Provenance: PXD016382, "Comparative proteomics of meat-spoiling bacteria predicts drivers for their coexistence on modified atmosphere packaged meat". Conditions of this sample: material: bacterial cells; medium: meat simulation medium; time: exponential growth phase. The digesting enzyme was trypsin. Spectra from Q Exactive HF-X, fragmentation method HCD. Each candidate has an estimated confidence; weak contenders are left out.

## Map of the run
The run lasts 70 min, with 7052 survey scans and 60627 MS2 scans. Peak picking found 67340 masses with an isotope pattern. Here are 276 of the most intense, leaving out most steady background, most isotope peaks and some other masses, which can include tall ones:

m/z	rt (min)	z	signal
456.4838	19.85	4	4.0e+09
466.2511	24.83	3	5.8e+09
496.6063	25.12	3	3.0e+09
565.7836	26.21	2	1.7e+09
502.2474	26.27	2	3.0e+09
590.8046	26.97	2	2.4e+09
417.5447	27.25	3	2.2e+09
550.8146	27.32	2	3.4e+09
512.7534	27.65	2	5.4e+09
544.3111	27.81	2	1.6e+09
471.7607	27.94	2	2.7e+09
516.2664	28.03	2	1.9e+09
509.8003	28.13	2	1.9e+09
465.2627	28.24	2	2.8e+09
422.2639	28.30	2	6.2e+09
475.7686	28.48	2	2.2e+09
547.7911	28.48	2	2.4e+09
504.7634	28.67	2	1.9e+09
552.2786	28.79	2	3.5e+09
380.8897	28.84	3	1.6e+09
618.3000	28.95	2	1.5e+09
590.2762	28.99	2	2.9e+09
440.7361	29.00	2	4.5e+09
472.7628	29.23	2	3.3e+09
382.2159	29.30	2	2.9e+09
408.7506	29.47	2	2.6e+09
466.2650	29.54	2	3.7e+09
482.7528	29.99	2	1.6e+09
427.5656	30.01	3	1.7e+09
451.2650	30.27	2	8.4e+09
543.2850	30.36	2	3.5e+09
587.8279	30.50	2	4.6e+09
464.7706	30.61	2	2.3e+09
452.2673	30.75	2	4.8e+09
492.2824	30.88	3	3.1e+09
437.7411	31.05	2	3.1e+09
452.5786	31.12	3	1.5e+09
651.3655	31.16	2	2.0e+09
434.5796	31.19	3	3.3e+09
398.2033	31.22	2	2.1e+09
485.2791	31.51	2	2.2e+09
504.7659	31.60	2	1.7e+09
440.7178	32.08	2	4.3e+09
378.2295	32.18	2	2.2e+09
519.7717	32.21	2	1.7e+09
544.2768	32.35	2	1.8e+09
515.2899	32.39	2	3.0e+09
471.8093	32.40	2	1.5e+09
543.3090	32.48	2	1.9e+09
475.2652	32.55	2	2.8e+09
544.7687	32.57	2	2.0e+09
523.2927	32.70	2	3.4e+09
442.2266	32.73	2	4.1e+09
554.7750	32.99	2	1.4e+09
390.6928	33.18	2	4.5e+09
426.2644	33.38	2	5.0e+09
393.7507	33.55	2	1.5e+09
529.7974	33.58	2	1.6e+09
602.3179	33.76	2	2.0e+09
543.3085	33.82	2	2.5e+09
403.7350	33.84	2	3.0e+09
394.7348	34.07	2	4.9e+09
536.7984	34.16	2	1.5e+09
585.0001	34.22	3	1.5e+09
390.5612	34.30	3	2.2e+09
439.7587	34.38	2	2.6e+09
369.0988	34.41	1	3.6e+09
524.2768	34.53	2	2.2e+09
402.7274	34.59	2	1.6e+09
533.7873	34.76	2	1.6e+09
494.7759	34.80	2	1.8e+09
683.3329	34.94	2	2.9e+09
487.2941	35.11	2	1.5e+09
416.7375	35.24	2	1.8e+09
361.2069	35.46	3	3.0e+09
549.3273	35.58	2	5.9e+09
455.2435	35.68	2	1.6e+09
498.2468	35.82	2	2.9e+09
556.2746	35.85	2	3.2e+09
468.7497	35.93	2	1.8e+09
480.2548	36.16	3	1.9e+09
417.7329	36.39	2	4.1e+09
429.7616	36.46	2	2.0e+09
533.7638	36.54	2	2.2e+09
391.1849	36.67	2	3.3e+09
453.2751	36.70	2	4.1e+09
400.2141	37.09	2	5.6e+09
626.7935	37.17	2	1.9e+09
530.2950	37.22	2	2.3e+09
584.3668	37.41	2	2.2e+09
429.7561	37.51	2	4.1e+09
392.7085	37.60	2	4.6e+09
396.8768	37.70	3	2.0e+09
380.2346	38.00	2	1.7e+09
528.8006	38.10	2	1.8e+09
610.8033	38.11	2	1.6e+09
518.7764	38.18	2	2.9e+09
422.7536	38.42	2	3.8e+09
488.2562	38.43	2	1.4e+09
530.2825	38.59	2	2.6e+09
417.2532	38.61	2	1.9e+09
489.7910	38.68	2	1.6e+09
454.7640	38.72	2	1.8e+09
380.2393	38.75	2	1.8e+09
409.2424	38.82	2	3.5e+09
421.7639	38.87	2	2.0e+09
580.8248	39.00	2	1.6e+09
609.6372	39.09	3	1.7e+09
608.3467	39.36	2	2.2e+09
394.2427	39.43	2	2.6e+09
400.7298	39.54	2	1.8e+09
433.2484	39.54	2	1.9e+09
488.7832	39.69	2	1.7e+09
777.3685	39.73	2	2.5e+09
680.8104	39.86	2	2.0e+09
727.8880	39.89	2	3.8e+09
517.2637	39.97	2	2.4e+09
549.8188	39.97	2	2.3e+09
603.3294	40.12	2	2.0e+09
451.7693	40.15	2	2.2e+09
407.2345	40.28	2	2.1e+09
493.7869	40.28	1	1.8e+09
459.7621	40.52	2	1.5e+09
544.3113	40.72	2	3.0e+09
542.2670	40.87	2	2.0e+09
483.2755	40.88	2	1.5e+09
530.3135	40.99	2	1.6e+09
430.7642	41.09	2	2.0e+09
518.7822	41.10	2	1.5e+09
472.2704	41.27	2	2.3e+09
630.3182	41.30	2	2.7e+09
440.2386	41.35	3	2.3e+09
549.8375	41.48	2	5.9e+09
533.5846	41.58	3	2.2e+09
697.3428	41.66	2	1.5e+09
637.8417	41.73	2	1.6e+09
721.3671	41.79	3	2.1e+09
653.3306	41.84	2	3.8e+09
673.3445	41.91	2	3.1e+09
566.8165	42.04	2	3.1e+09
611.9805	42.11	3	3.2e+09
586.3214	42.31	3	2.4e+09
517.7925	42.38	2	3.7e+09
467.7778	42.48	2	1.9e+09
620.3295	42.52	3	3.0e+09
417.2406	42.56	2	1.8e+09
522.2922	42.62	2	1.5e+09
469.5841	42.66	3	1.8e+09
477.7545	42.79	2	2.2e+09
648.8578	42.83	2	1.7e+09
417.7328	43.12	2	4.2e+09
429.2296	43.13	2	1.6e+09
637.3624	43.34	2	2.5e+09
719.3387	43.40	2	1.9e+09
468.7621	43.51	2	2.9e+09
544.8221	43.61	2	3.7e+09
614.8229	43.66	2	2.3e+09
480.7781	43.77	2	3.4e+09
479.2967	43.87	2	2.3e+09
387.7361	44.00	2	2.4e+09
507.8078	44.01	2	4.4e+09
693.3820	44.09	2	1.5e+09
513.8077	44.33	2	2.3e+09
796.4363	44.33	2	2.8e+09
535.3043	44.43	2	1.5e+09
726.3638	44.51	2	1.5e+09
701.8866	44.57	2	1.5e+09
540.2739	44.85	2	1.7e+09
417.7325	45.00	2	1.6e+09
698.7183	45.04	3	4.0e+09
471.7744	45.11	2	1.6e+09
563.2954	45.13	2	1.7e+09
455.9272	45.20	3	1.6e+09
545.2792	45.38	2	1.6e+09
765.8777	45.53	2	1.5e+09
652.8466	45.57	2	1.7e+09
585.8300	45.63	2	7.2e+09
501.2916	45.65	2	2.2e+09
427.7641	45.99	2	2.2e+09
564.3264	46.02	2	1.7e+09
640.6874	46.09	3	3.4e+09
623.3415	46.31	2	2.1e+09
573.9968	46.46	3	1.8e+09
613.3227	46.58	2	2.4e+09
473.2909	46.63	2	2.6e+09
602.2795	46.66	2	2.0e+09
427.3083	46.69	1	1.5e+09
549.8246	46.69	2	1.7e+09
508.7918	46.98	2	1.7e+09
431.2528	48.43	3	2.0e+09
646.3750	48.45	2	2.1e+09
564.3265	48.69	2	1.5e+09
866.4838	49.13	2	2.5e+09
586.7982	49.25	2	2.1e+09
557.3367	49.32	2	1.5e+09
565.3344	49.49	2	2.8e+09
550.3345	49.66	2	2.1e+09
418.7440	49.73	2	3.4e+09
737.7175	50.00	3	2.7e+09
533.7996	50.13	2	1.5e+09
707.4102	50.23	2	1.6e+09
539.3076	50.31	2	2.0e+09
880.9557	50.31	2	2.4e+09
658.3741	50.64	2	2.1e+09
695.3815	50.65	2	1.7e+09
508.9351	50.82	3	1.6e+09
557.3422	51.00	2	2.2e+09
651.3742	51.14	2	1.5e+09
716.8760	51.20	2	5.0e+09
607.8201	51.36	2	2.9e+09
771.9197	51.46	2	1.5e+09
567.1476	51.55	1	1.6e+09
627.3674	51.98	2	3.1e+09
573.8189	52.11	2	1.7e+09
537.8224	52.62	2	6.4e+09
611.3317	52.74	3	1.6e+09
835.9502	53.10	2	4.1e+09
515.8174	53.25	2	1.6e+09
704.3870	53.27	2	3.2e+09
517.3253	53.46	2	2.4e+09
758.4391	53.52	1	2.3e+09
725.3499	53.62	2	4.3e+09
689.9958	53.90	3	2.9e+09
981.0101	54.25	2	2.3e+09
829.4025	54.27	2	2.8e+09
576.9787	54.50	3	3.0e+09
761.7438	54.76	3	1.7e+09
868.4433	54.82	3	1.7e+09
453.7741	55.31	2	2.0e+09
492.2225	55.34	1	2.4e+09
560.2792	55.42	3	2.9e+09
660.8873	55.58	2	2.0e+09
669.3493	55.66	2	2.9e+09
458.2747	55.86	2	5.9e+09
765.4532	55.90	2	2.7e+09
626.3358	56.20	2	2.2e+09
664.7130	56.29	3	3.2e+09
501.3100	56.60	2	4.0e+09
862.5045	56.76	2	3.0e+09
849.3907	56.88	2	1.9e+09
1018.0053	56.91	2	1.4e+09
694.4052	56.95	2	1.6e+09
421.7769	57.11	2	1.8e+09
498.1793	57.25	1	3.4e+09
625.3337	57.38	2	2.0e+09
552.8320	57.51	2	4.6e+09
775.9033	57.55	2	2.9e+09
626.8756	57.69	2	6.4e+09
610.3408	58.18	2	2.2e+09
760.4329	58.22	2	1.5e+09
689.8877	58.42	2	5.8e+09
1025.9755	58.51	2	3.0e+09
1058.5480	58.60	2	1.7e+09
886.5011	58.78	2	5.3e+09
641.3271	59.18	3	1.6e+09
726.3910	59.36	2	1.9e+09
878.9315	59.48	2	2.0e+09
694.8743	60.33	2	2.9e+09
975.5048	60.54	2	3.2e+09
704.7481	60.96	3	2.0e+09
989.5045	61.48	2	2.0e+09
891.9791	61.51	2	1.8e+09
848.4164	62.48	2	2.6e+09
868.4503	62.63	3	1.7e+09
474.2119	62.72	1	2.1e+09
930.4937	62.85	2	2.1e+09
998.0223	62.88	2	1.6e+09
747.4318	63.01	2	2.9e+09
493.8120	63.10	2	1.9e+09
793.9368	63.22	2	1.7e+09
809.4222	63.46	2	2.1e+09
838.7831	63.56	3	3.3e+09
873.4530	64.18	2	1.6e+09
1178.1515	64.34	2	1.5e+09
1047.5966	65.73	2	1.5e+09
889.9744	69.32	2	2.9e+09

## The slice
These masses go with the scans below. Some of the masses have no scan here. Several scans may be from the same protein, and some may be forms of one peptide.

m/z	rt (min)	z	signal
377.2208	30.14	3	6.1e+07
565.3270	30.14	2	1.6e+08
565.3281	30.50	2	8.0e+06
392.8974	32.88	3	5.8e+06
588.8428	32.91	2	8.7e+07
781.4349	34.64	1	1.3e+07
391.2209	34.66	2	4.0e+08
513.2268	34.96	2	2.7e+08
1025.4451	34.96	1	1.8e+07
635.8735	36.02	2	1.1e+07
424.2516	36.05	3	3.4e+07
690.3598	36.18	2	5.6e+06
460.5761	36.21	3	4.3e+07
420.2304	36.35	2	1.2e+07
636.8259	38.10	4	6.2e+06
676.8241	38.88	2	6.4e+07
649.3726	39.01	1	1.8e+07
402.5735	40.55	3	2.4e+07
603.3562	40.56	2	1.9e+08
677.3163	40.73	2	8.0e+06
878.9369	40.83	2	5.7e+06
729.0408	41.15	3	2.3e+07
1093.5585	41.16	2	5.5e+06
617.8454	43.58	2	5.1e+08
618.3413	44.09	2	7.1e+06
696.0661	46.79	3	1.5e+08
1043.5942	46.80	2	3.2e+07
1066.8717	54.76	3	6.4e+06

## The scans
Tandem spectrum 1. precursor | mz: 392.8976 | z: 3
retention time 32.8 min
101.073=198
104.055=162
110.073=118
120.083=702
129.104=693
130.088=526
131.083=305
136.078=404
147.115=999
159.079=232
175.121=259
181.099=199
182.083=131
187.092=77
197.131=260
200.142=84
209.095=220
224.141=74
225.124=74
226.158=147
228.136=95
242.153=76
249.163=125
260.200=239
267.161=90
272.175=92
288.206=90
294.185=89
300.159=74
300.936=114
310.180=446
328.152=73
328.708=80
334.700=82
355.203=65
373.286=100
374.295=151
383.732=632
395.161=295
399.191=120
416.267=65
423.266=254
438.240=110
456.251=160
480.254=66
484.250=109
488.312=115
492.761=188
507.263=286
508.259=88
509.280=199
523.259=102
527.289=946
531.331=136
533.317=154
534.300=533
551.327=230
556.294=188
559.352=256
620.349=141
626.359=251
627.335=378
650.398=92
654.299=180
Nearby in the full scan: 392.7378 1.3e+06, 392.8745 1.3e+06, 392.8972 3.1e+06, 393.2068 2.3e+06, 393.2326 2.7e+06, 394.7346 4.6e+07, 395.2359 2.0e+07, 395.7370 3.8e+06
Best candidate: KPETAVQLYK
Probability: 99%
Ions assigned:
y1: 147.12
y2: 310.18
y3: 423.27
y4: 551.33
y5: 650.40
b2: 226.16
b3: 355.20
b4: 456.25
b5: 527.29
b6: 626.36
y1-H2O: 129.10
y1-NH3: 130.09
y4-H2O: 533.32
y4-NH3: 534.30
b4-H2O: 438.24
b5-H2O: 509.28
int. PET: 328.15
int. PETA: 399.19
Imm-Q: 101.07
Imm-Y: 136.08

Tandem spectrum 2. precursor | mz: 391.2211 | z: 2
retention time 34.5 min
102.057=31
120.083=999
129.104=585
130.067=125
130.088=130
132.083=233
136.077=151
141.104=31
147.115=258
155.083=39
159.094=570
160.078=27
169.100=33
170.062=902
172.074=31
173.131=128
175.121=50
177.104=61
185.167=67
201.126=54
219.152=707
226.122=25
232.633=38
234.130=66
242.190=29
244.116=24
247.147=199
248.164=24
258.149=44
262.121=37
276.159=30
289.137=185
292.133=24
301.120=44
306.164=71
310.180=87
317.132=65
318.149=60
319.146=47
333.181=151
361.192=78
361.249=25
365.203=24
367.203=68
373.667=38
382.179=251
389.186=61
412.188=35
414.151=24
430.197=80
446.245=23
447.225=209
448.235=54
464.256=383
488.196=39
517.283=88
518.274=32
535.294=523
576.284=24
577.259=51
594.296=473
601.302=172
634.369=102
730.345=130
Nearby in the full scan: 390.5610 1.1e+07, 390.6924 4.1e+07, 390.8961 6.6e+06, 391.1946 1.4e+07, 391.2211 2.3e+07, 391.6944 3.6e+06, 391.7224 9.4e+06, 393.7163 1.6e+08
Best candidate: FVAPGYK
Probability: 99%
Ions assigned:
y1: 147.12
y2: 310.18
y3: 367.20
y4: 464.26
y4 2+: 232.63
y5: 535.29
y6: 634.37
b2: 247.15
y1-H2O: 129.10
y1-NH3: 130.09
y4-H2O: 446.25
y4-NH3: 447.23
a2: 219.15
int. APG: 226.12
int. PGY: 318.15
int. APGY: 389.19
Imm-F: 120.08
Imm-Y: 136.08

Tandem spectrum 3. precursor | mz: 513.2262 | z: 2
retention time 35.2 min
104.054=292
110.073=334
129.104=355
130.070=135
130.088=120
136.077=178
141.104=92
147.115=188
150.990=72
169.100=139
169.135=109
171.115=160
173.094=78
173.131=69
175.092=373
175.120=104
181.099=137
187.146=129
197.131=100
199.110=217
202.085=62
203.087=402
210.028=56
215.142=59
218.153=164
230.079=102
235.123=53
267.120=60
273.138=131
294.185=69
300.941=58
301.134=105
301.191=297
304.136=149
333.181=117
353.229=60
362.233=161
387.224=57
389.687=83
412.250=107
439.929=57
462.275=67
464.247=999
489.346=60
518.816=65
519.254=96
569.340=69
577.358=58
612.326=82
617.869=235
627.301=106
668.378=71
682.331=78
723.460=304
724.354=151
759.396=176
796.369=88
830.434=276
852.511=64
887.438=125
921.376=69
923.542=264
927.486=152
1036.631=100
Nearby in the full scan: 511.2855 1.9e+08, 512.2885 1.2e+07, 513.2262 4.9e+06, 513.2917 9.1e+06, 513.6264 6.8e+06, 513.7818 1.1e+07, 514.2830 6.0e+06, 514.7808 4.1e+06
Best candidate: NDNYWDAK
Probability: 90%
Ions assigned:
y1: 147.12
y2: 218.15
y3: 333.18
y4: 519.25
y5: 682.33
y6: 796.37
b2: 230.08
y1-H2O: 129.10
y1-NH3: 130.09
y6-H2O 2+: 389.69
a2: 202.09
Imm-Y: 136.08

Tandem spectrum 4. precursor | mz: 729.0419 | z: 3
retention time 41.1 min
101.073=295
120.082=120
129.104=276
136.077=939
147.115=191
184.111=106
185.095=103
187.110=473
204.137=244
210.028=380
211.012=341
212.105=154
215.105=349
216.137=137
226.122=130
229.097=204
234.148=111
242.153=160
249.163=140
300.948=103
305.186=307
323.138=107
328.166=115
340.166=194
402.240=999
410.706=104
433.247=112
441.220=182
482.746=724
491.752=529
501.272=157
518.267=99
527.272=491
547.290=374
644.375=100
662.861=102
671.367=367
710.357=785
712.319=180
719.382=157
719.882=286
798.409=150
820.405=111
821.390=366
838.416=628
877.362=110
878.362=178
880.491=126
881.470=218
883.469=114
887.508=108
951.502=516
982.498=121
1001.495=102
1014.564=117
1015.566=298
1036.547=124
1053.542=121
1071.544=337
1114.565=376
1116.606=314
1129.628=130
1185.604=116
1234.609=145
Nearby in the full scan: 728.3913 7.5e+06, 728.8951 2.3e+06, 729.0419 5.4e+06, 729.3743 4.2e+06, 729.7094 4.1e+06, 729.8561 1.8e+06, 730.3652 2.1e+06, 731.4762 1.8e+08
Best candidate: DVSKAPEATTAYLQYNQTGK
Probability: 99%
Ions assigned:
y1: 147.12
y2: 204.14
y3: 305.19
y4: 433.25
y5: 547.29
y6: 710.36
y7: 838.42
y8: 951.50
y9: 1114.57
y10: 1185.60
b2: 215.11
b5: 501.27
b8: 798.41
b11: 1071.54
b12: 1234.61
y1-H2O: 129.10
y7-H2O: 820.41
y7-NH3: 821.39
y7-H2O 2+: 410.71
b10-H2O: 982.50
b10-H2O 2+: 491.75
b11-H2O: 1053.54
b11-H2O 2+: 527.27
a2: 187.11
int. SK: 216.14
int. LQ: 242.15
Imm-Q: 101.07
Imm-Y: 136.08

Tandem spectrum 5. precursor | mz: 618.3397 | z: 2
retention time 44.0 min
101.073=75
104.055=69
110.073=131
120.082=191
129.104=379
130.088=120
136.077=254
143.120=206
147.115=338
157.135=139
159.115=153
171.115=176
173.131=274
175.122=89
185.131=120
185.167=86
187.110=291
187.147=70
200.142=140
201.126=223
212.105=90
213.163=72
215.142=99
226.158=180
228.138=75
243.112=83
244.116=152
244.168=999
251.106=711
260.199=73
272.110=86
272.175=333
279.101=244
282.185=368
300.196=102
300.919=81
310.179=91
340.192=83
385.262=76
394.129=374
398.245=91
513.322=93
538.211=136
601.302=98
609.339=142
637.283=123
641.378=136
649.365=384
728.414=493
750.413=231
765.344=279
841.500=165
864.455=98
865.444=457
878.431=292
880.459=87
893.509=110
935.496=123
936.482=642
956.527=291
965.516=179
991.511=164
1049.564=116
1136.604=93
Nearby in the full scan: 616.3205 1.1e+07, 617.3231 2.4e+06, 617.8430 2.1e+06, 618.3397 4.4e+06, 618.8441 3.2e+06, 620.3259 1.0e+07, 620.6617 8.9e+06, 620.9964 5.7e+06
Best candidate: VSIAN[Deamidated]TPELYK
Probability: 99%
Ions assigned:
y1: 147.12
y2: 310.18
y5: 649.37
y6: 750.41
y7: 865.44
y8: 936.48
y9: 1049.56
y10: 1136.60
b2: 187.11
b3: 300.20
y1-H2O: 129.10
y1-NH3: 130.09
b3-H2O: 282.19
a2: 159.12
int. PEL: 340.19
Imm-Y: 136.08

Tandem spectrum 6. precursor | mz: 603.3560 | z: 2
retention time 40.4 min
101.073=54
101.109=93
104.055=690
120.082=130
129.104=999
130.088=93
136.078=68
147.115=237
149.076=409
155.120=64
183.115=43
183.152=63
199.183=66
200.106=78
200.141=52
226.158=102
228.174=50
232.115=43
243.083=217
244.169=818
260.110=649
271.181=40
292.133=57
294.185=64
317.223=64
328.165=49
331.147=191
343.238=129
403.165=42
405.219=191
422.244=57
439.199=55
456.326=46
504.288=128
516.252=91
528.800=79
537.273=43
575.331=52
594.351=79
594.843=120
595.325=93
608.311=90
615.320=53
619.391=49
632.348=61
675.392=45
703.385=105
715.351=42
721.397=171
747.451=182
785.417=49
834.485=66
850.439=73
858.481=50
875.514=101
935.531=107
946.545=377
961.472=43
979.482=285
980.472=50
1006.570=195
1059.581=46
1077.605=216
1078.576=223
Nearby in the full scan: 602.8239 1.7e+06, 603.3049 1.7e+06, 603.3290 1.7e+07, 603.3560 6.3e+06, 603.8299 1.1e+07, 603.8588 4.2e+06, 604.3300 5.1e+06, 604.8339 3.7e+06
Best candidate: KAATLFQEGLK
Probability: 99%
Ions assigned:
y1: 147.12
y3: 317.22
y6: 721.40
y7: 834.49
y8: 935.53
y9: 1006.57
y10: 1077.61
b2: 200.14
b3: 271.18
y1-H2O: 129.10
y1-NH3: 130.09
y6-H2O: 703.39
b2-NH3: 183.12
a1: 101.11
precursor-H2O 2+: 594.35
precursor-NH3 2+: 594.84
Imm-Q: 101.07
Imm-F: 120.08
Likely also present: MQAQGAYLVPK, charge 2, m/z 603.33; its peaks: y2 244.17, b2 260.11, b3 331.15, y3 343.24, y4 456.33, y5 619.39, y7 747.45, y8 875.51, y9 946.55

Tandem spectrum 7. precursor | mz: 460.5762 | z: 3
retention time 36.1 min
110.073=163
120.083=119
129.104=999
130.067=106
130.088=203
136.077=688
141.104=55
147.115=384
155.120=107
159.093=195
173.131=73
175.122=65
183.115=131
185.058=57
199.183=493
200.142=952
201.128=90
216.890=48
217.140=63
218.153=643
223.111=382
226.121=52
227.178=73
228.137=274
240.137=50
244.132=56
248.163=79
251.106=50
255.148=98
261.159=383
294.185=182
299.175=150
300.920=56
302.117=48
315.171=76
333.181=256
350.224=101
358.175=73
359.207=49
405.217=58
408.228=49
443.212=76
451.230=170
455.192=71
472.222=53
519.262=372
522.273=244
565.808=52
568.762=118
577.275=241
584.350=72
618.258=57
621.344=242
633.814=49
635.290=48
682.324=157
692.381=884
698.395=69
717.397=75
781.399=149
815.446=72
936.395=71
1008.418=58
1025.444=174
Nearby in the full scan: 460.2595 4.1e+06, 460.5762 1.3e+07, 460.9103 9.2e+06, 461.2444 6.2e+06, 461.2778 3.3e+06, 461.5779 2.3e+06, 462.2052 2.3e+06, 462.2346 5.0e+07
Relative to scan 3, the neutral mass is about 354.27 Da heavier. The peaks in common include that scan's y1, y2, y3, y4 and y5. Moved by the same mass: scan 3's b2 to 584.35 (b5 here).
Best candidate: LIKNDNYWDAK
Probability: 99%
Ions assigned:
y1: 147.12
y2: 218.15
y3: 333.18
y4: 519.26
y5: 682.32
y8: 1025.44
y9 2+: 577.28
y10 2+: 633.81
b2: 227.18
b5: 584.35
b6: 698.40
y1-H2O: 129.10
y1-NH3: 130.09
y2-H2O: 200.14
y2-NH3: 201.13
y3-H2O: 315.17
y8-NH3: 1008.42
y9-NH3 2+: 568.76
a2: 199.18
int. KND: 358.18
int. KNDN: 472.22
Imm-Y: 136.08
Imm-W: 159.09
Likely also present: NIAVYSPR, charge 2, m/z 460.26; its peaks: y1 175.12, b2 228.14, b3 299.18, y3 359.21, y4 522.27, y5 621.34, y6 692.38

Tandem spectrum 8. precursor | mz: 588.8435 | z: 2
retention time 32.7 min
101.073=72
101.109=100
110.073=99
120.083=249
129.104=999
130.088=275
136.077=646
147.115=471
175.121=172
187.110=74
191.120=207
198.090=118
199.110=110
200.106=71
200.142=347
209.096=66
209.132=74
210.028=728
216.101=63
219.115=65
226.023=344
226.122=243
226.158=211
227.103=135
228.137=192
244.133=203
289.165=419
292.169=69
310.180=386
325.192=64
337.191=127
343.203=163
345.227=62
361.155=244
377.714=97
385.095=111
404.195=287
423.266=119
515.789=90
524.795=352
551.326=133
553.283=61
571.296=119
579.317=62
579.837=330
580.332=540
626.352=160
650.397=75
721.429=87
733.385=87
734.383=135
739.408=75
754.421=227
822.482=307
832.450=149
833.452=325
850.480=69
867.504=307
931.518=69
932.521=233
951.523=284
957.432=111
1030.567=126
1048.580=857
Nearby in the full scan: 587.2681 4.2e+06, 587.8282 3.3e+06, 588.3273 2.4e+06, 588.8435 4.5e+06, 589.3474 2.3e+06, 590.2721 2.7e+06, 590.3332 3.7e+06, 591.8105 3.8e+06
Same neutral mass as scan 1, at another charge and at about the same time. The peaks in common include scan 1's b2, y1, y2, y3, y4 and y5.
Best candidate: KPETAVQLYK
Probability: 99%
Ions assigned:
y1: 147.12
y2: 310.18
y3: 423.27
y4: 551.33
y5: 650.40
y6: 721.43
y7: 822.48
y8: 951.52
y9: 1048.58
y9 2+: 524.80
b2: 226.16
b7: 754.42
b7 2+: 377.71
b8: 867.50
b9: 1030.57
b9 2+: 515.79
y1-H2O: 129.10
y1-NH3: 130.09
y2-H2O: 292.17
b2-NH3: 209.13
b3-H2O: 337.19
b8-NH3: 850.48
a1: 101.11
precursor-H2O 2+: 579.84
precursor-NH3 2+: 580.33
int. VQ-CO: 200.14
int. VQ: 228.14
Imm-Q: 101.07
Imm-Y: 136.08
Likely also present: DKVVDATEAVK, charge 2, m/z 587.83; its peaks: b2 244.13, b3 343.20, y7 733.39, y8 832.45, y9 931.52

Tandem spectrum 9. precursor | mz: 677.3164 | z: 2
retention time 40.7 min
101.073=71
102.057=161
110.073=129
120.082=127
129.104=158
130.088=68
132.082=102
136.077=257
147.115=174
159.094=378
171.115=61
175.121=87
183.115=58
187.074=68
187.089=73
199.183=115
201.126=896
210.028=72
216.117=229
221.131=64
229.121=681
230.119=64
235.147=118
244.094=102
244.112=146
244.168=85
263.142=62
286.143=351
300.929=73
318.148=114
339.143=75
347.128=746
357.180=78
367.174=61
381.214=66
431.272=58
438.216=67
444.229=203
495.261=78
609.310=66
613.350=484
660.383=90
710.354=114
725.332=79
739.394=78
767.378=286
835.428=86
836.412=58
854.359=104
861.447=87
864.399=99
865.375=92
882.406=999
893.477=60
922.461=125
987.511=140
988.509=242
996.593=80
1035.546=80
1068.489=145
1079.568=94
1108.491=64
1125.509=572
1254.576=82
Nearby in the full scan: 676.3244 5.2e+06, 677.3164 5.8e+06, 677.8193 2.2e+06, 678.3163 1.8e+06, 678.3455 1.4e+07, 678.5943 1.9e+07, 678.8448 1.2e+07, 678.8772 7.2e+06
Best candidate: VEGWN[Deamidated]GTNNSFK
Probability: 99%
Ions assigned:
y1: 147.12
y3: 381.21
y4: 495.26
y5: 609.31
y6: 710.35
y7: 767.38
y8: 882.41
y9: 1068.49
y10: 1125.51
b2: 229.12
b3: 286.14
y1-H2O: 129.10
y1-NH3: 130.09
y8-H2O: 864.40
y8-NH3: 865.38
y10-NH3: 1108.49
a2: 201.13
int. EG: 187.07
int. GW-CO: 216.12
int. GW: 244.11
Imm-E: 102.06
Imm-F: 120.08
Imm-W: 159.09

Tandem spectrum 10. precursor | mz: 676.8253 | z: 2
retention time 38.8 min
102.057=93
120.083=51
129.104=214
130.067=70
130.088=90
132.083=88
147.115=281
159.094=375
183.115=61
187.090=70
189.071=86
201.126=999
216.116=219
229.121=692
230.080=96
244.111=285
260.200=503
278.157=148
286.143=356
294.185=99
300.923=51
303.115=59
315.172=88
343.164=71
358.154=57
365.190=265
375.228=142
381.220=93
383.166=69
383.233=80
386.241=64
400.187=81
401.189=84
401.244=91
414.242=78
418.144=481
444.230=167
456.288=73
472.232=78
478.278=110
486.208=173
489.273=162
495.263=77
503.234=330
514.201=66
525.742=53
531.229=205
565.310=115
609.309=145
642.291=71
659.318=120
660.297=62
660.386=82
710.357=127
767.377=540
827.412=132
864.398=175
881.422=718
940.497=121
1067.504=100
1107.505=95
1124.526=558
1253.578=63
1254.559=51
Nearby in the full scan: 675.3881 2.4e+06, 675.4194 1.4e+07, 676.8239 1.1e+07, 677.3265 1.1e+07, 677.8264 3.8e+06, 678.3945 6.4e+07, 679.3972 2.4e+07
Against scan 9, this peptide measures about 0.98 Da lighter. Recurring here: scan 9's b2, b3, y1, y3, y4, y5, y6 and y7. Shifted by that mass: that scan's y8 to 881.42, y9 to 1067.50, y10 to 1124.53.
Best candidate: VEGWNGTNNSFK
Probability: 99%
Ions assigned:
y1: 147.12
y2: 294.19
y3: 381.22
y4: 495.26
y5: 609.31
y6: 710.36
y7: 767.38
y8: 881.42
y9: 1067.50
y10: 1124.53
y11: 1253.58
b2: 229.12
b3: 286.14
y1-H2O: 129.10
y1-NH3: 130.09
y8-NH3: 864.40
y9-NH3 2+: 525.74
y10-NH3: 1107.51
a2: 201.13
int. GW-CO: 216.12
int. GW: 244.11
int. GWN: 358.15
Imm-E: 102.06
Imm-F: 120.08
Imm-W: 159.09

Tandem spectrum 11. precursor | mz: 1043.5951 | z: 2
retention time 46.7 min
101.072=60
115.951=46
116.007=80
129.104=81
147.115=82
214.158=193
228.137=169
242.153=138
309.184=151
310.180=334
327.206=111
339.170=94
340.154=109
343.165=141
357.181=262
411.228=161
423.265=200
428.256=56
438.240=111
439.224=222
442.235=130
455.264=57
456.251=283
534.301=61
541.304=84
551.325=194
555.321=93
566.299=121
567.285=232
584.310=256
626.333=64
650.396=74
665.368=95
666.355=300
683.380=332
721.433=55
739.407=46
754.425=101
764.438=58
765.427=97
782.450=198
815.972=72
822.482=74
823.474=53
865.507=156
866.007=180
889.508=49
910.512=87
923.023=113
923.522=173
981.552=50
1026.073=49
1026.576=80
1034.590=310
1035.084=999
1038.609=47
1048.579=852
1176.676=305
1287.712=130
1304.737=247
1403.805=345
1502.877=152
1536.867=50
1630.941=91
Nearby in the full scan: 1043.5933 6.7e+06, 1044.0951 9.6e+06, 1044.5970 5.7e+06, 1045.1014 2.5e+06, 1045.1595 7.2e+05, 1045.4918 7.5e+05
Compared with scan 8, this peptide measures about 909.50 Da heavier. Shared peaks include that scan's y1, y2, y3, y4, y5, y6, y7 and y9.
Best candidate: QIDVQVVQKPETAVQLYK
Probability: 99%
Ions assigned:
y1: 147.12
y2: 310.18
y3: 423.27
y4: 551.33
y5: 650.40
y6: 721.43
y7: 822.48
y9: 1048.58
y10: 1176.68
y11: 1304.74
y12: 1403.81
y13: 1502.88
y14: 1630.94
y14 2+: 815.97
y15 2+: 865.51
y16 2+: 923.02
b2: 242.15
b3: 357.18
b4: 456.25
b5: 584.31
b6: 683.38
b7: 782.45
b8: 910.51
b9: 1038.61
y1-H2O: 129.10
y4-NH3: 534.30
y11-NH3: 1287.71
b3-H2O: 339.17
b3-NH3: 340.15
b4-H2O: 438.24
b4-NH3: 439.22
b5-H2O: 566.30
b5-NH3: 567.29
b6-H2O: 665.37
b6-NH3: 666.36
b7-H2O: 764.44
b7-NH3: 765.43
a1: 101.07
a2: 214.16
a4: 428.26
precursor-H2O 2+: 1034.59
precursor-NH3 2+: 1035.08
int. VQ: 228.14
int. VQV: 327.21
int. DVQ: 343.17
int. DVQV: 442.24
int. QVVQ: 455.26
y15 2+ 13C: 866.01
y16 2+ 13C: 923.52

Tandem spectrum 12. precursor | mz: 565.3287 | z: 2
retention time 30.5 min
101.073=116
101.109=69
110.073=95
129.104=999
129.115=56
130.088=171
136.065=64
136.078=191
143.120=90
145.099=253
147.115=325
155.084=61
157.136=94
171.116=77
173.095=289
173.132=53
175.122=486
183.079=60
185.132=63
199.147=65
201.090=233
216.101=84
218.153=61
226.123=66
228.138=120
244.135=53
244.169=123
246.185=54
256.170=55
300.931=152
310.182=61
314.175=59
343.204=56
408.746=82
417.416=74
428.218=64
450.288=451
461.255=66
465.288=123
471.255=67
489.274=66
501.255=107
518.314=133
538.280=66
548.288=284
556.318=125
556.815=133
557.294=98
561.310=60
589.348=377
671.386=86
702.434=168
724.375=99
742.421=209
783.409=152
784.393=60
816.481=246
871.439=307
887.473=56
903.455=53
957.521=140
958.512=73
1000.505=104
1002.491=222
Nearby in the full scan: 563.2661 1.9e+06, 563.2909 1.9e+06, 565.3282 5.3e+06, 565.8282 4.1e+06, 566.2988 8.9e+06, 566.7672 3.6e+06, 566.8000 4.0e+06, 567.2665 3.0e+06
Best candidate: EALNLATNRK
Probability: 99%
Ions assigned:
y1: 147.12
y4: 518.31
y5: 589.35
y6: 702.43
y7: 816.48
y7 2+: 408.75
y8 2+: 465.29
b2: 201.09
b3: 314.18
b4: 428.22
y1-H2O: 129.10
y1-NH3: 130.09
y6-NH3 2+: 343.20
b2-H2O: 183.08
a2: 173.10
precursor-H2O 2+: 556.32
precursor-NH3 2+: 556.82
Imm-K: 101.11
Imm-R: 129.12
Likely also present: KMFYNNSVK, charge 2, m/z 565.80; its peaks: y2 246.19, y5 561.31, y6 724.38, y7 871.44, y8 1002.49

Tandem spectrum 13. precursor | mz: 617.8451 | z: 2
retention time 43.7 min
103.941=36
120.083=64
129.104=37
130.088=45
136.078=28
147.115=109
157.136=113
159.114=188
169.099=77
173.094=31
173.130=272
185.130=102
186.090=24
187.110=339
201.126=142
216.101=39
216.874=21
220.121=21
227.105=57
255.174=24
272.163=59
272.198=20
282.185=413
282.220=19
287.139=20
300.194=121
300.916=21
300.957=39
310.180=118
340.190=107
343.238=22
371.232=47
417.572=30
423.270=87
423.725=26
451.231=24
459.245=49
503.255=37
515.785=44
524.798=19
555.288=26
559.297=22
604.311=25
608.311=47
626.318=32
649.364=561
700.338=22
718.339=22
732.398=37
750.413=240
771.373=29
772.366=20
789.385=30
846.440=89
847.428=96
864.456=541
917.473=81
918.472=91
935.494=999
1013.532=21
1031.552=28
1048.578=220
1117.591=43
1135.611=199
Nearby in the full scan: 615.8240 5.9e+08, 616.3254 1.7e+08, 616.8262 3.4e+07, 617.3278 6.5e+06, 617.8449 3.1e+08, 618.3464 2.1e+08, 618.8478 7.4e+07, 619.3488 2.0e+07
Against scan 5, this peptide measures about 0.99 Da lighter. The peaks in common include scan 5's b2, b3, y1, y2, y5 and y6. Moved by the same mass: that scan's y7 to 864.46, y8 to 935.49, y9 to 1048.58, y10 to 1135.61.
Best candidate: VSIANTPELYK
Probability: 99%
Ions assigned:
y1: 147.12
y2: 310.18
y5: 649.36
y6: 750.41
y7: 864.46
y8: 935.49
y9: 1048.58
y9 2+: 524.80
y10: 1135.61
b2: 187.11
b3: 300.19
b4: 371.23
y1-H2O: 129.10
y1-NH3: 130.09
y6-H2O: 732.40
y7-H2O: 846.44
y7-NH3: 847.43
y7-H2O 2+: 423.73
y8-NH3: 918.47
y8-H2O 2+: 459.25
y9-NH3: 1031.55
y9-H2O 2+: 515.79
y10-H2O: 1117.59
b2-H2O: 169.10
b3-H2O: 282.19
a2: 159.11
a3: 272.20
a4: 343.24
int. IA-CO: 157.14
int. SI-CO: 173.13
int. IA: 185.13
int. AN: 186.09
int. SI: 201.13
int. NT: 216.10
int. PE: 227.11
int. SIA: 272.16
int. ANT: 287.14
int. PEL: 340.19
int. PELY: 503.26
Imm-Y: 136.08

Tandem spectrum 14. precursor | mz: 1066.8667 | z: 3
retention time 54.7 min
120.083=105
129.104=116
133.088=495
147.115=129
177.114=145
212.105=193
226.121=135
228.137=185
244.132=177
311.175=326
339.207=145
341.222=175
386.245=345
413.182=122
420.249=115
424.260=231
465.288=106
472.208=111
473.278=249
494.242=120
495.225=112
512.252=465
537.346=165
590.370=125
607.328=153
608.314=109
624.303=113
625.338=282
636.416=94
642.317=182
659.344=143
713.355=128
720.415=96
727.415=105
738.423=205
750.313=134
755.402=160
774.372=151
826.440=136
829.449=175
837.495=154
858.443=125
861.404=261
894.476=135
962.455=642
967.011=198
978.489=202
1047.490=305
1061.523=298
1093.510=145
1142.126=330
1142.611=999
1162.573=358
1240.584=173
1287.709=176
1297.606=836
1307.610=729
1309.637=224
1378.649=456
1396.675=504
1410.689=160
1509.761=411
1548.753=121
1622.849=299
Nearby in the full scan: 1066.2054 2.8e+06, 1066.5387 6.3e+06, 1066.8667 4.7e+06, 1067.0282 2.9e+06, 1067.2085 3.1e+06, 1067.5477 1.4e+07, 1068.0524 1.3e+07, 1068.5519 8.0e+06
Best candidate: AATLFQEGLKEVGENQATFTVTSDADSPAAK as its M+2 isotope
Probability: 45%
Alternative assignments: AATLFQEGLKEVGEN[Deamidated]QATFTVTSDADSPAAK as its M+1 isotope (confidence 35%); AATLFQEGLKEVGENQ[Deamidated]ATFTVTSDADSPAAK as its M+1 isotope (confidence 10%)
Deamidation and a 13C precursor both add about 1 Da.
Ions assigned for the first candidate:
y1: 147.12
y4: 386.25
y5: 473.28
y7: 659.34
y8: 774.37
y9: 861.40
y10: 962.46
y11: 1061.52
y12: 1162.57
y13: 1309.64
y14: 1410.69
b3: 244.13
b12: 1287.71
b16 2+: 858.44
y1-H2O: 129.10
y5-H2O 2+: 228.14
y7-NH3: 642.32
b3-H2O: 226.12
b4-H2O: 339.21
Imm-F: 120.08

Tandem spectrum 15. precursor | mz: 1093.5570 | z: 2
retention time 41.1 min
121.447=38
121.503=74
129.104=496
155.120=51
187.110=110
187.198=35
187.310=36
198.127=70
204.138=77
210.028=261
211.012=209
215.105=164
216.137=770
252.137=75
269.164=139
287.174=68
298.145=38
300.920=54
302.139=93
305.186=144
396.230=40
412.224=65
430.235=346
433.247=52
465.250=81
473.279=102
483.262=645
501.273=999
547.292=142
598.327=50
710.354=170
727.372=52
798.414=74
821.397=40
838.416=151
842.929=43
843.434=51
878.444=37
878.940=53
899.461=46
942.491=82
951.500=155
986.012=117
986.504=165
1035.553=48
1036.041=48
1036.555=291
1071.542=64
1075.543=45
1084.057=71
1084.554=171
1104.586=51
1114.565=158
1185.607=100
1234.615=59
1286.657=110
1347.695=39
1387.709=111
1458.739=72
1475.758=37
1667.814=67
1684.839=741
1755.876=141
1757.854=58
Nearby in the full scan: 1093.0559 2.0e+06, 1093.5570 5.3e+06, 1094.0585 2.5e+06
Best candidate: DVSKAPEATTAYLQYNQTGK as its M+1 isotope
Probability: 99%
Ions assigned:
y2: 204.14
y3: 305.19
y4: 433.25
y5: 547.29
y6: 710.35
y7: 838.42
y8: 951.50
y9: 1114.57
y10: 1185.61
y11: 1286.66
y12: 1387.71
y13: 1458.74
y15: 1684.84
y15 2+: 842.93
y16: 1755.88
y16 2+: 878.44
y17 2+: 942.49
y18 2+: 986.01
y19 2+: 1035.55
b2: 215.11
b3: 302.14
b4: 430.24
b5: 501.27
b6: 598.33
b7: 727.37
b8: 798.41
b9: 899.46
b11: 1071.54
b12: 1234.62
b13: 1347.70
b14: 1475.76
y1-H2O: 129.10
y3-H2O: 287.17
y7-NH3: 821.40
y15-NH3: 1667.81
b4-H2O: 412.22
b5-H2O: 483.26
a2: 187.11
a5: 473.28
precursor-H2O 2+: 1084.06
precursor-NH3 2+: 1084.55
int. SK-H2O: 198.13
int. SK: 216.14
int. APE: 298.15
y15 2+ 13C: 843.43
y16 2+ 13C: 878.94

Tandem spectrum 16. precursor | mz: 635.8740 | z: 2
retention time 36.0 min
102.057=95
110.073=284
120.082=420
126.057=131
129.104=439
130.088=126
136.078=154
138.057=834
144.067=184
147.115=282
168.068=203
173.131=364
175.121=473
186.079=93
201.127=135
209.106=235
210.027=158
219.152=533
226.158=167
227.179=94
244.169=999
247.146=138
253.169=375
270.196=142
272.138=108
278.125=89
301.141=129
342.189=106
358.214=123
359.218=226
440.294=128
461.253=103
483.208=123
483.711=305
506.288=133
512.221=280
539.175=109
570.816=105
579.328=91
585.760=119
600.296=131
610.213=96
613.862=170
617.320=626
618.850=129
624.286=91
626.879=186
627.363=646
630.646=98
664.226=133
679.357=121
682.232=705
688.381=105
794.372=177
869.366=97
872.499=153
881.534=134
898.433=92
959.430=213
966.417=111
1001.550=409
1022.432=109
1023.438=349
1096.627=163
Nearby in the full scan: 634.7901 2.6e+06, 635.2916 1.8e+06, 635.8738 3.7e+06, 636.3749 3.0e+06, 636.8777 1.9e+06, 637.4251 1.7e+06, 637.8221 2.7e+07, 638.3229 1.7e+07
Best candidate: IREALNLATNR
Probability: 99%
Ions assigned:
y1: 175.12
y4: 461.25
y6: 688.38
y8: 872.50
y9: 1001.55
y10 2+: 579.33
b2: 270.20
b8: 881.53
b10: 1096.63
y2-NH3: 272.14
y10-NH3 2+: 570.82
b2-NH3: 253.17
precursor-NH3 2+: 627.36
Imm-E: 102.06

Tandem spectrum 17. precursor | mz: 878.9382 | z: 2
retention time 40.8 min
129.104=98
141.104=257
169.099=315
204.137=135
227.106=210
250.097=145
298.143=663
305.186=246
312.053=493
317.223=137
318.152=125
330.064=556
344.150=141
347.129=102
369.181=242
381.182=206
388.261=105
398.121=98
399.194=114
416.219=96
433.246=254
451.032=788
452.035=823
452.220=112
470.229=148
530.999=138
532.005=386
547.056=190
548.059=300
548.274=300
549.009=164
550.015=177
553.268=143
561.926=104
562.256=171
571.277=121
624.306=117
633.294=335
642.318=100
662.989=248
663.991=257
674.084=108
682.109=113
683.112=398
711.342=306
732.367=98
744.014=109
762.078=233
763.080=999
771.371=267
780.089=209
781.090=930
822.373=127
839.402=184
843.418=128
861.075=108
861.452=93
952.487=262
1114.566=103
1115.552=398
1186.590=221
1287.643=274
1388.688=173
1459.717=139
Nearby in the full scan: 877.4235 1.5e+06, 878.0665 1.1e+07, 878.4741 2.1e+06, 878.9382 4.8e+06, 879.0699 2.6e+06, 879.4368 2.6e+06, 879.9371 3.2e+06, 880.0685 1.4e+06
Relative to scan 4, the neutral mass is about 428.24 Da lighter. Shared peaks include scan 4's y2, y3 and y4.
Best candidate: APEATTAYLQYN[Deamidated]QTGK
Probability: 99%
Ions assigned:
y2: 204.14
y3: 305.19
y4: 433.25
y5: 548.27
y6: 711.34
y7: 839.40
y8: 952.49
y9: 1115.55
y10: 1186.59
y11: 1287.64
y12: 1388.69
y13: 1459.72
y15 2+: 843.42
b2: 169.10
b3: 298.14
b4: 369.18
b5: 470.23
b6: 571.28
b7: 642.32
y1-H2O: 129.10
y4-NH3: 416.22
y7-NH3: 822.37
b5-H2O: 452.22
b6-H2O: 553.27
b7-H2O: 624.31
a2: 141.10
int. PEAT: 399.19

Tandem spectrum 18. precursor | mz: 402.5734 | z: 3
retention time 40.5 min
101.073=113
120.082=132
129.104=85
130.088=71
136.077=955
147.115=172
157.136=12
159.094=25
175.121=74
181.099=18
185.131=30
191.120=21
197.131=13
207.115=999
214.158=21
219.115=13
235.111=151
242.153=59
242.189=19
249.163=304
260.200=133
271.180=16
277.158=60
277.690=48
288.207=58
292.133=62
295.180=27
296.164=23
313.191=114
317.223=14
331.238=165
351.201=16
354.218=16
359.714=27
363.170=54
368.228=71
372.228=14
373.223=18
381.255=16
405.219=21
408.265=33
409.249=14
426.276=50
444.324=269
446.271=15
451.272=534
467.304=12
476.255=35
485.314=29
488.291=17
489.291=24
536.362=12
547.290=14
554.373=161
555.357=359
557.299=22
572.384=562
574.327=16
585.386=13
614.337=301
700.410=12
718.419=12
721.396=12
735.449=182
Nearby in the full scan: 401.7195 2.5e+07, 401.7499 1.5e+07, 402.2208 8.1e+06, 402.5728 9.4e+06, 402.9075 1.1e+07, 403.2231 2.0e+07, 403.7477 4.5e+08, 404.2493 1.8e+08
The same neutral mass as scan 6, at another charge and at about the same time. The peaks in common include that scan's b3, y1, y3 and y6.
Best candidate: KAATLFQEGLK
Probability: 90%
Ions assigned:
y1: 147.12
y2: 260.20
y3: 317.22
y4: 446.27
y5: 574.33
y6: 721.40
b3: 271.18
b4: 372.23
b5: 485.31
y1-H2O: 129.10
y1-NH3: 130.09
y2-H2O: 242.19
y5-NH3: 557.30
b4-H2O: 354.22
b5-H2O: 467.30
Imm-Q: 101.07
Imm-F: 120.08

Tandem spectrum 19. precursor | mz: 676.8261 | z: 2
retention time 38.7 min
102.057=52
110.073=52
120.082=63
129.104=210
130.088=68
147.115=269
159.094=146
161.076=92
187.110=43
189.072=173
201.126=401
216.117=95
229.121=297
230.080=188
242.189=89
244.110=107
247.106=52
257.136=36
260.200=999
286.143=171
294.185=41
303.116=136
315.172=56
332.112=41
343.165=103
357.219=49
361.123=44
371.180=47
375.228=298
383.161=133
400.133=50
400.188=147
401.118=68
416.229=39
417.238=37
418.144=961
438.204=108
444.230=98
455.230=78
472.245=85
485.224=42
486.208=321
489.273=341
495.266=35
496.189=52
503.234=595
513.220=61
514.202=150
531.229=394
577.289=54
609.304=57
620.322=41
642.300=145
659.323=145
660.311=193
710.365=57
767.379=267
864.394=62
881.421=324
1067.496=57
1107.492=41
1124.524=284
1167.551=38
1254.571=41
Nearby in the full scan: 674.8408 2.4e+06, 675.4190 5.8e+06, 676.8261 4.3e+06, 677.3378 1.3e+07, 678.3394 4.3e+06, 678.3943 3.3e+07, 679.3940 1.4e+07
The same precursor as scan 10 and at about the same time. Recurring here: scan 10's y1, y2, y4, y5, y7, y8, y9 and y10.
Best candidate: VEGWNGTNNSFK
Probability: 99%
Ions assigned:
y1: 147.12
y2: 294.19
y4: 495.27
y5: 609.30
y7: 767.38
y8: 881.42
y9: 1067.50
y10: 1124.52
b2: 229.12
b3: 286.14
y1-H2O: 129.10
y1-NH3: 130.09
y8-NH3: 864.39
y10-NH3: 1107.49
a2: 201.13
Imm-E: 102.06
Imm-F: 120.08
Imm-W: 159.09

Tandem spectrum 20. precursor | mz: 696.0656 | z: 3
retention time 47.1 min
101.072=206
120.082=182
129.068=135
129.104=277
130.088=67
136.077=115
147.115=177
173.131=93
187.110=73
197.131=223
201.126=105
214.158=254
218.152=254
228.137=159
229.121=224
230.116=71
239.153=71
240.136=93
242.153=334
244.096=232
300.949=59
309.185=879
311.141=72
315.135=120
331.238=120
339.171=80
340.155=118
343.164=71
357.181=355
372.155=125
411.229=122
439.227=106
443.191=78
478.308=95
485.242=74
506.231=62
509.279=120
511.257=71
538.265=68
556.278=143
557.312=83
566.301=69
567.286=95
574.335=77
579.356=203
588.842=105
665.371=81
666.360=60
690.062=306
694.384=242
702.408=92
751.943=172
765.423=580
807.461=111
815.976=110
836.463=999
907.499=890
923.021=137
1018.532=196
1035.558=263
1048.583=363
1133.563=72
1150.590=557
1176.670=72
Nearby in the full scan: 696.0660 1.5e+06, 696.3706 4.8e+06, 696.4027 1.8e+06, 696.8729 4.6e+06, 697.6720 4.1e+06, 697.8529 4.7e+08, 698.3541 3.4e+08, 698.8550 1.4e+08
The same neutral mass as scan 11, at another charge and at about the same time. Recurring here: that scan's b2, b3, y1, y9, y10, y14 2+ and y16 2+.
Best candidate: QIDVQVVQKPETAVQLYK
Probability: 90%
Ions assigned:
y1: 147.12
y9: 1048.58
y10: 1176.67
y10 2+: 588.84
y12 2+: 702.41
y13 2+: 751.94
y14 2+: 815.98
y16 2+: 923.02
b2: 242.15
b3: 357.18
y1-H2O: 129.10
y1-NH3: 130.09
y14-NH3 2+: 807.46
b3-H2O: 339.17
b3-NH3: 340.16
b4-NH3: 439.23
b5-H2O: 566.30
b5-NH3: 567.29
b6-H2O: 665.37
b6-NH3: 666.36
b7-NH3: 765.42
a1: 101.07
a2: 214.16
precursor-H2O 3+: 690.06
int. DVQ: 343.16
Imm-Y: 136.08

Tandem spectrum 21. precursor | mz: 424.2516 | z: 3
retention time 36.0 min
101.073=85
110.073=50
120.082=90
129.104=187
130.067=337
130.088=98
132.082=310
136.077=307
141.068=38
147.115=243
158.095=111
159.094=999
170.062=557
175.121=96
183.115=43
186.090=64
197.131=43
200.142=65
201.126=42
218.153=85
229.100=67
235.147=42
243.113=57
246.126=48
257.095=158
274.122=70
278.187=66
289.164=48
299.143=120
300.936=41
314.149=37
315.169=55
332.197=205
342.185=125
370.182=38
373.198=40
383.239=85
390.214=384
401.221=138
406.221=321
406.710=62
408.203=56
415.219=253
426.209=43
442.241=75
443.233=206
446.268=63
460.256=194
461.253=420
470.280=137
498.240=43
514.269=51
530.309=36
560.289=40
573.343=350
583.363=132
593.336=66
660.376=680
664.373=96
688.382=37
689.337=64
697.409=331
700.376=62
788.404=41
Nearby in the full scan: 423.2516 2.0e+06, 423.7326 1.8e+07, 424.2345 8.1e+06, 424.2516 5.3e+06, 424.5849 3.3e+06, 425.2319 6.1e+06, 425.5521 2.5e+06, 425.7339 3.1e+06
The same neutral mass as scan 16, in a different charge state and at about the same time. The peaks in common include scan 16's y1, y4 and y6.
Best candidate: IREALNLATNR
Probability: 99%
Ions assigned:
y1: 175.12
y2: 289.16
y3: 390.21
y4: 461.25
y6: 688.38
b4: 470.28
b5: 583.36
b6: 697.41
y1-NH3: 158.10

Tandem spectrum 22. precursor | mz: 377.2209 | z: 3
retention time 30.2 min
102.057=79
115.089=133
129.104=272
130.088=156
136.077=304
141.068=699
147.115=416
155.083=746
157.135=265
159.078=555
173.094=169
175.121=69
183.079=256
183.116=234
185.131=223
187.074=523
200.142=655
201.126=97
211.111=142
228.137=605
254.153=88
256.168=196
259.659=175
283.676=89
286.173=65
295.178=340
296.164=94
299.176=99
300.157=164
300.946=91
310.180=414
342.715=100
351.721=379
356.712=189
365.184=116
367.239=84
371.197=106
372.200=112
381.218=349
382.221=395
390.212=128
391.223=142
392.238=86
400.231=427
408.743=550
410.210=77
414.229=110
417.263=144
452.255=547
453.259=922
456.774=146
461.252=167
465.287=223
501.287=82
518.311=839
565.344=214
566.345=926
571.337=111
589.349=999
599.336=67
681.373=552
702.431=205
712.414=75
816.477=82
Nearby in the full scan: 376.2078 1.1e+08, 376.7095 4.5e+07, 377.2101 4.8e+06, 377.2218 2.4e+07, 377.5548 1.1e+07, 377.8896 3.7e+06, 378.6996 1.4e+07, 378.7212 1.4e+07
Same neutral mass as scan 12, at another charge and at about the same time. Shared peaks include scan 12's y1, y4, y5, y6, y7, y7 2+ and y8 2+.
Best candidate: EALNLATNRK
Probability: 99%
Ions assigned:
y1: 147.12
y3: 417.26
y4: 518.31
y4 2+: 259.66
y5: 589.35
y5 2+: 295.18
y6: 702.43
y6 2+: 351.72
y7: 816.48
y7 2+: 408.74
y8 2+: 465.29
y1-H2O: 129.10
y1-NH3: 130.09
y3-NH3: 400.23
y4-NH3: 501.29
y5-H2O: 571.34
y5-H2O 2+: 286.17
y6-H2O 2+: 342.72
y8-NH3 2+: 456.77
b2-H2O: 183.08
b3-H2O: 296.16
b4-H2O: 410.21
a1: 102.06
a2: 173.09
int. ALN: 299.18
Likely also present: ADIAAYK, charge 2, m/z 376.21; its peaks: b2 187.07, b3 300.16, y2 310.18, b4 371.20, y3 381.22, y4 452.26, y5 565.34

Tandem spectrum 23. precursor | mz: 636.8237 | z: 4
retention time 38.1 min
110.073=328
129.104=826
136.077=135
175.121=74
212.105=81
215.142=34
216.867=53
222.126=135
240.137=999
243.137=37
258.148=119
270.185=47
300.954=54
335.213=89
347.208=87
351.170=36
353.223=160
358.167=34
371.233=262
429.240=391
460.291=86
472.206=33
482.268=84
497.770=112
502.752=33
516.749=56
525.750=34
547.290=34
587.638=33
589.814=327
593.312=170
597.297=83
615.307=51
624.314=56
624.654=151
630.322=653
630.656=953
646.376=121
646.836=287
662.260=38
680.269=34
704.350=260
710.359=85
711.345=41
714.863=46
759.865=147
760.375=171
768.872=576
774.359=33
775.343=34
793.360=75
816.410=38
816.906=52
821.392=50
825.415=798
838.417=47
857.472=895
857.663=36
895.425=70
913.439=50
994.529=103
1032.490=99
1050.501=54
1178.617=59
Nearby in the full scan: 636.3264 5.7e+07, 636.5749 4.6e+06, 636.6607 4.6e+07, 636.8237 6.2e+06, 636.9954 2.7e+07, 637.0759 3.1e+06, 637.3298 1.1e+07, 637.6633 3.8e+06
Best candidate: NDKDVSKAPEATTAYLQYNQTGK as its M+2 isotope
Probability: 60%
Ions assigned:
y5: 547.29
y6: 710.36
y7: 838.42
y10 2+: 593.31
b14 2+: 714.86
y1-H2O: 129.10
y7-NH3: 821.39
Imm-Y: 136.08

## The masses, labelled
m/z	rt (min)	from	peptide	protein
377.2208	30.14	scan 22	EALNLATNRK	Peptide ABC transporter substrate-binding protein (A0ABS7V131)
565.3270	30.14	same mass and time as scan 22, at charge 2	EALNLATNRK	Peptide ABC transporter substrate-binding protein (A0ABS7V131)
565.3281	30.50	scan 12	EALNLATNRK	Peptide ABC transporter substrate-binding protein (A0ABS7V131)
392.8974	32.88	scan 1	KPETAVQLYK	Peptide ABC transporter substrate-binding protein (A0ABS7V131)
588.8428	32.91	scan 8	KPETAVQLYK	Peptide ABC transporter substrate-binding protein (A0ABS7V131)
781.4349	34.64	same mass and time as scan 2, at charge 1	FVAPGYK	Peptide ABC transporter substrate-binding protein (A0ABS7V131)
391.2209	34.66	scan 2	FVAPGYK	Peptide ABC transporter substrate-binding protein (A0ABS7V131)
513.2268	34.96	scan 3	NDNYWDAK	Peptide ABC transporter substrate-binding protein (A0ABS7V131)
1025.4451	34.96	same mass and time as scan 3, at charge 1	NDNYWDAK	Peptide ABC transporter substrate-binding protein (A0ABS7V131)
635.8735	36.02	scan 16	IREALNLATNR	Peptide ABC transporter substrate-binding protein (A0ABS7V131)
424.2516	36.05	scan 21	IREALNLATNR	Peptide ABC transporter substrate-binding protein (A0ABS7V131)
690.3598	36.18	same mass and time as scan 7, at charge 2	LIKNDNYWDAK	Peptide ABC transporter substrate-binding protein (A0ABS7V131)
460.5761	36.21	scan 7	LIKNDNYWDAK	Peptide ABC transporter substrate-binding protein (A0ABS7V131)
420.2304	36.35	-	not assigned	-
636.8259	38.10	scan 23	NDKDVSKAPEATTAYLQYNQTGK as its M+2 isotope (uncertain)	Peptide ABC transporter substrate-binding protein (A0ABS7V131), if the peptide is right
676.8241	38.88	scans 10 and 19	VEGWNGTNNSFK	Peptide ABC transporter substrate-binding protein (A0ABS7V131)
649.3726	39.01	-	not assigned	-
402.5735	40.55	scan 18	KAATLFQEGLK	Peptide ABC transporter substrate-binding protein (A0ABS7V131)
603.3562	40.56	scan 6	KAATLFQEGLK	Peptide ABC transporter substrate-binding protein (A0ABS7V131)
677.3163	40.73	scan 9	VEGWN[Deamidated]GTNNSFK	Peptide ABC transporter substrate-binding protein (A0ABS7V131)
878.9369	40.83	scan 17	APEATTAYLQYN[Deamidated]QTGK	Peptide ABC transporter substrate-binding protein (A0ABS7V131)
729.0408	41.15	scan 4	DVSKAPEATTAYLQYNQTGK	Peptide ABC transporter substrate-binding protein (A0ABS7V131)
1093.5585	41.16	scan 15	DVSKAPEATTAYLQYNQTGK as its M+1 isotope	Peptide ABC transporter substrate-binding protein (A0ABS7V131)
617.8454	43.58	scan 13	VSIANTPELYK	Peptide ABC transporter substrate-binding protein (A0ABS7V131)
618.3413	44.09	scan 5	VSIAN[Deamidated]TPELYK	Peptide ABC transporter substrate-binding protein (A0ABS7V131)
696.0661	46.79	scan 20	QIDVQVVQKPETAVQLYK	Peptide ABC transporter substrate-binding protein (A0ABS7V131)
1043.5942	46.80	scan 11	QIDVQVVQKPETAVQLYK	Peptide ABC transporter substrate-binding protein (A0ABS7V131)
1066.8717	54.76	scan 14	AATLFQEGLKEVGENQATFTVTSDADSPAAK as its M+2 isotope (uncertain)	Peptide ABC transporter substrate-binding protein (A0ABS7V131)

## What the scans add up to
- Scans 1, 2, 3, 4, 5, 6, 7, 8, 9, 10, 11, 12, 13, 14, 15, 16, 17, 18, 19, 20, 21 and 22: 13 peptides of Peptide ABC transporter substrate-binding protein (KIJ07_01280, A0ABS7V131). These scans cover residues 215-237, 243-260, 267-277, 284-303, 312-323, 357-363 and 368-399 of its 545 residues. Scan 23 may belong here too.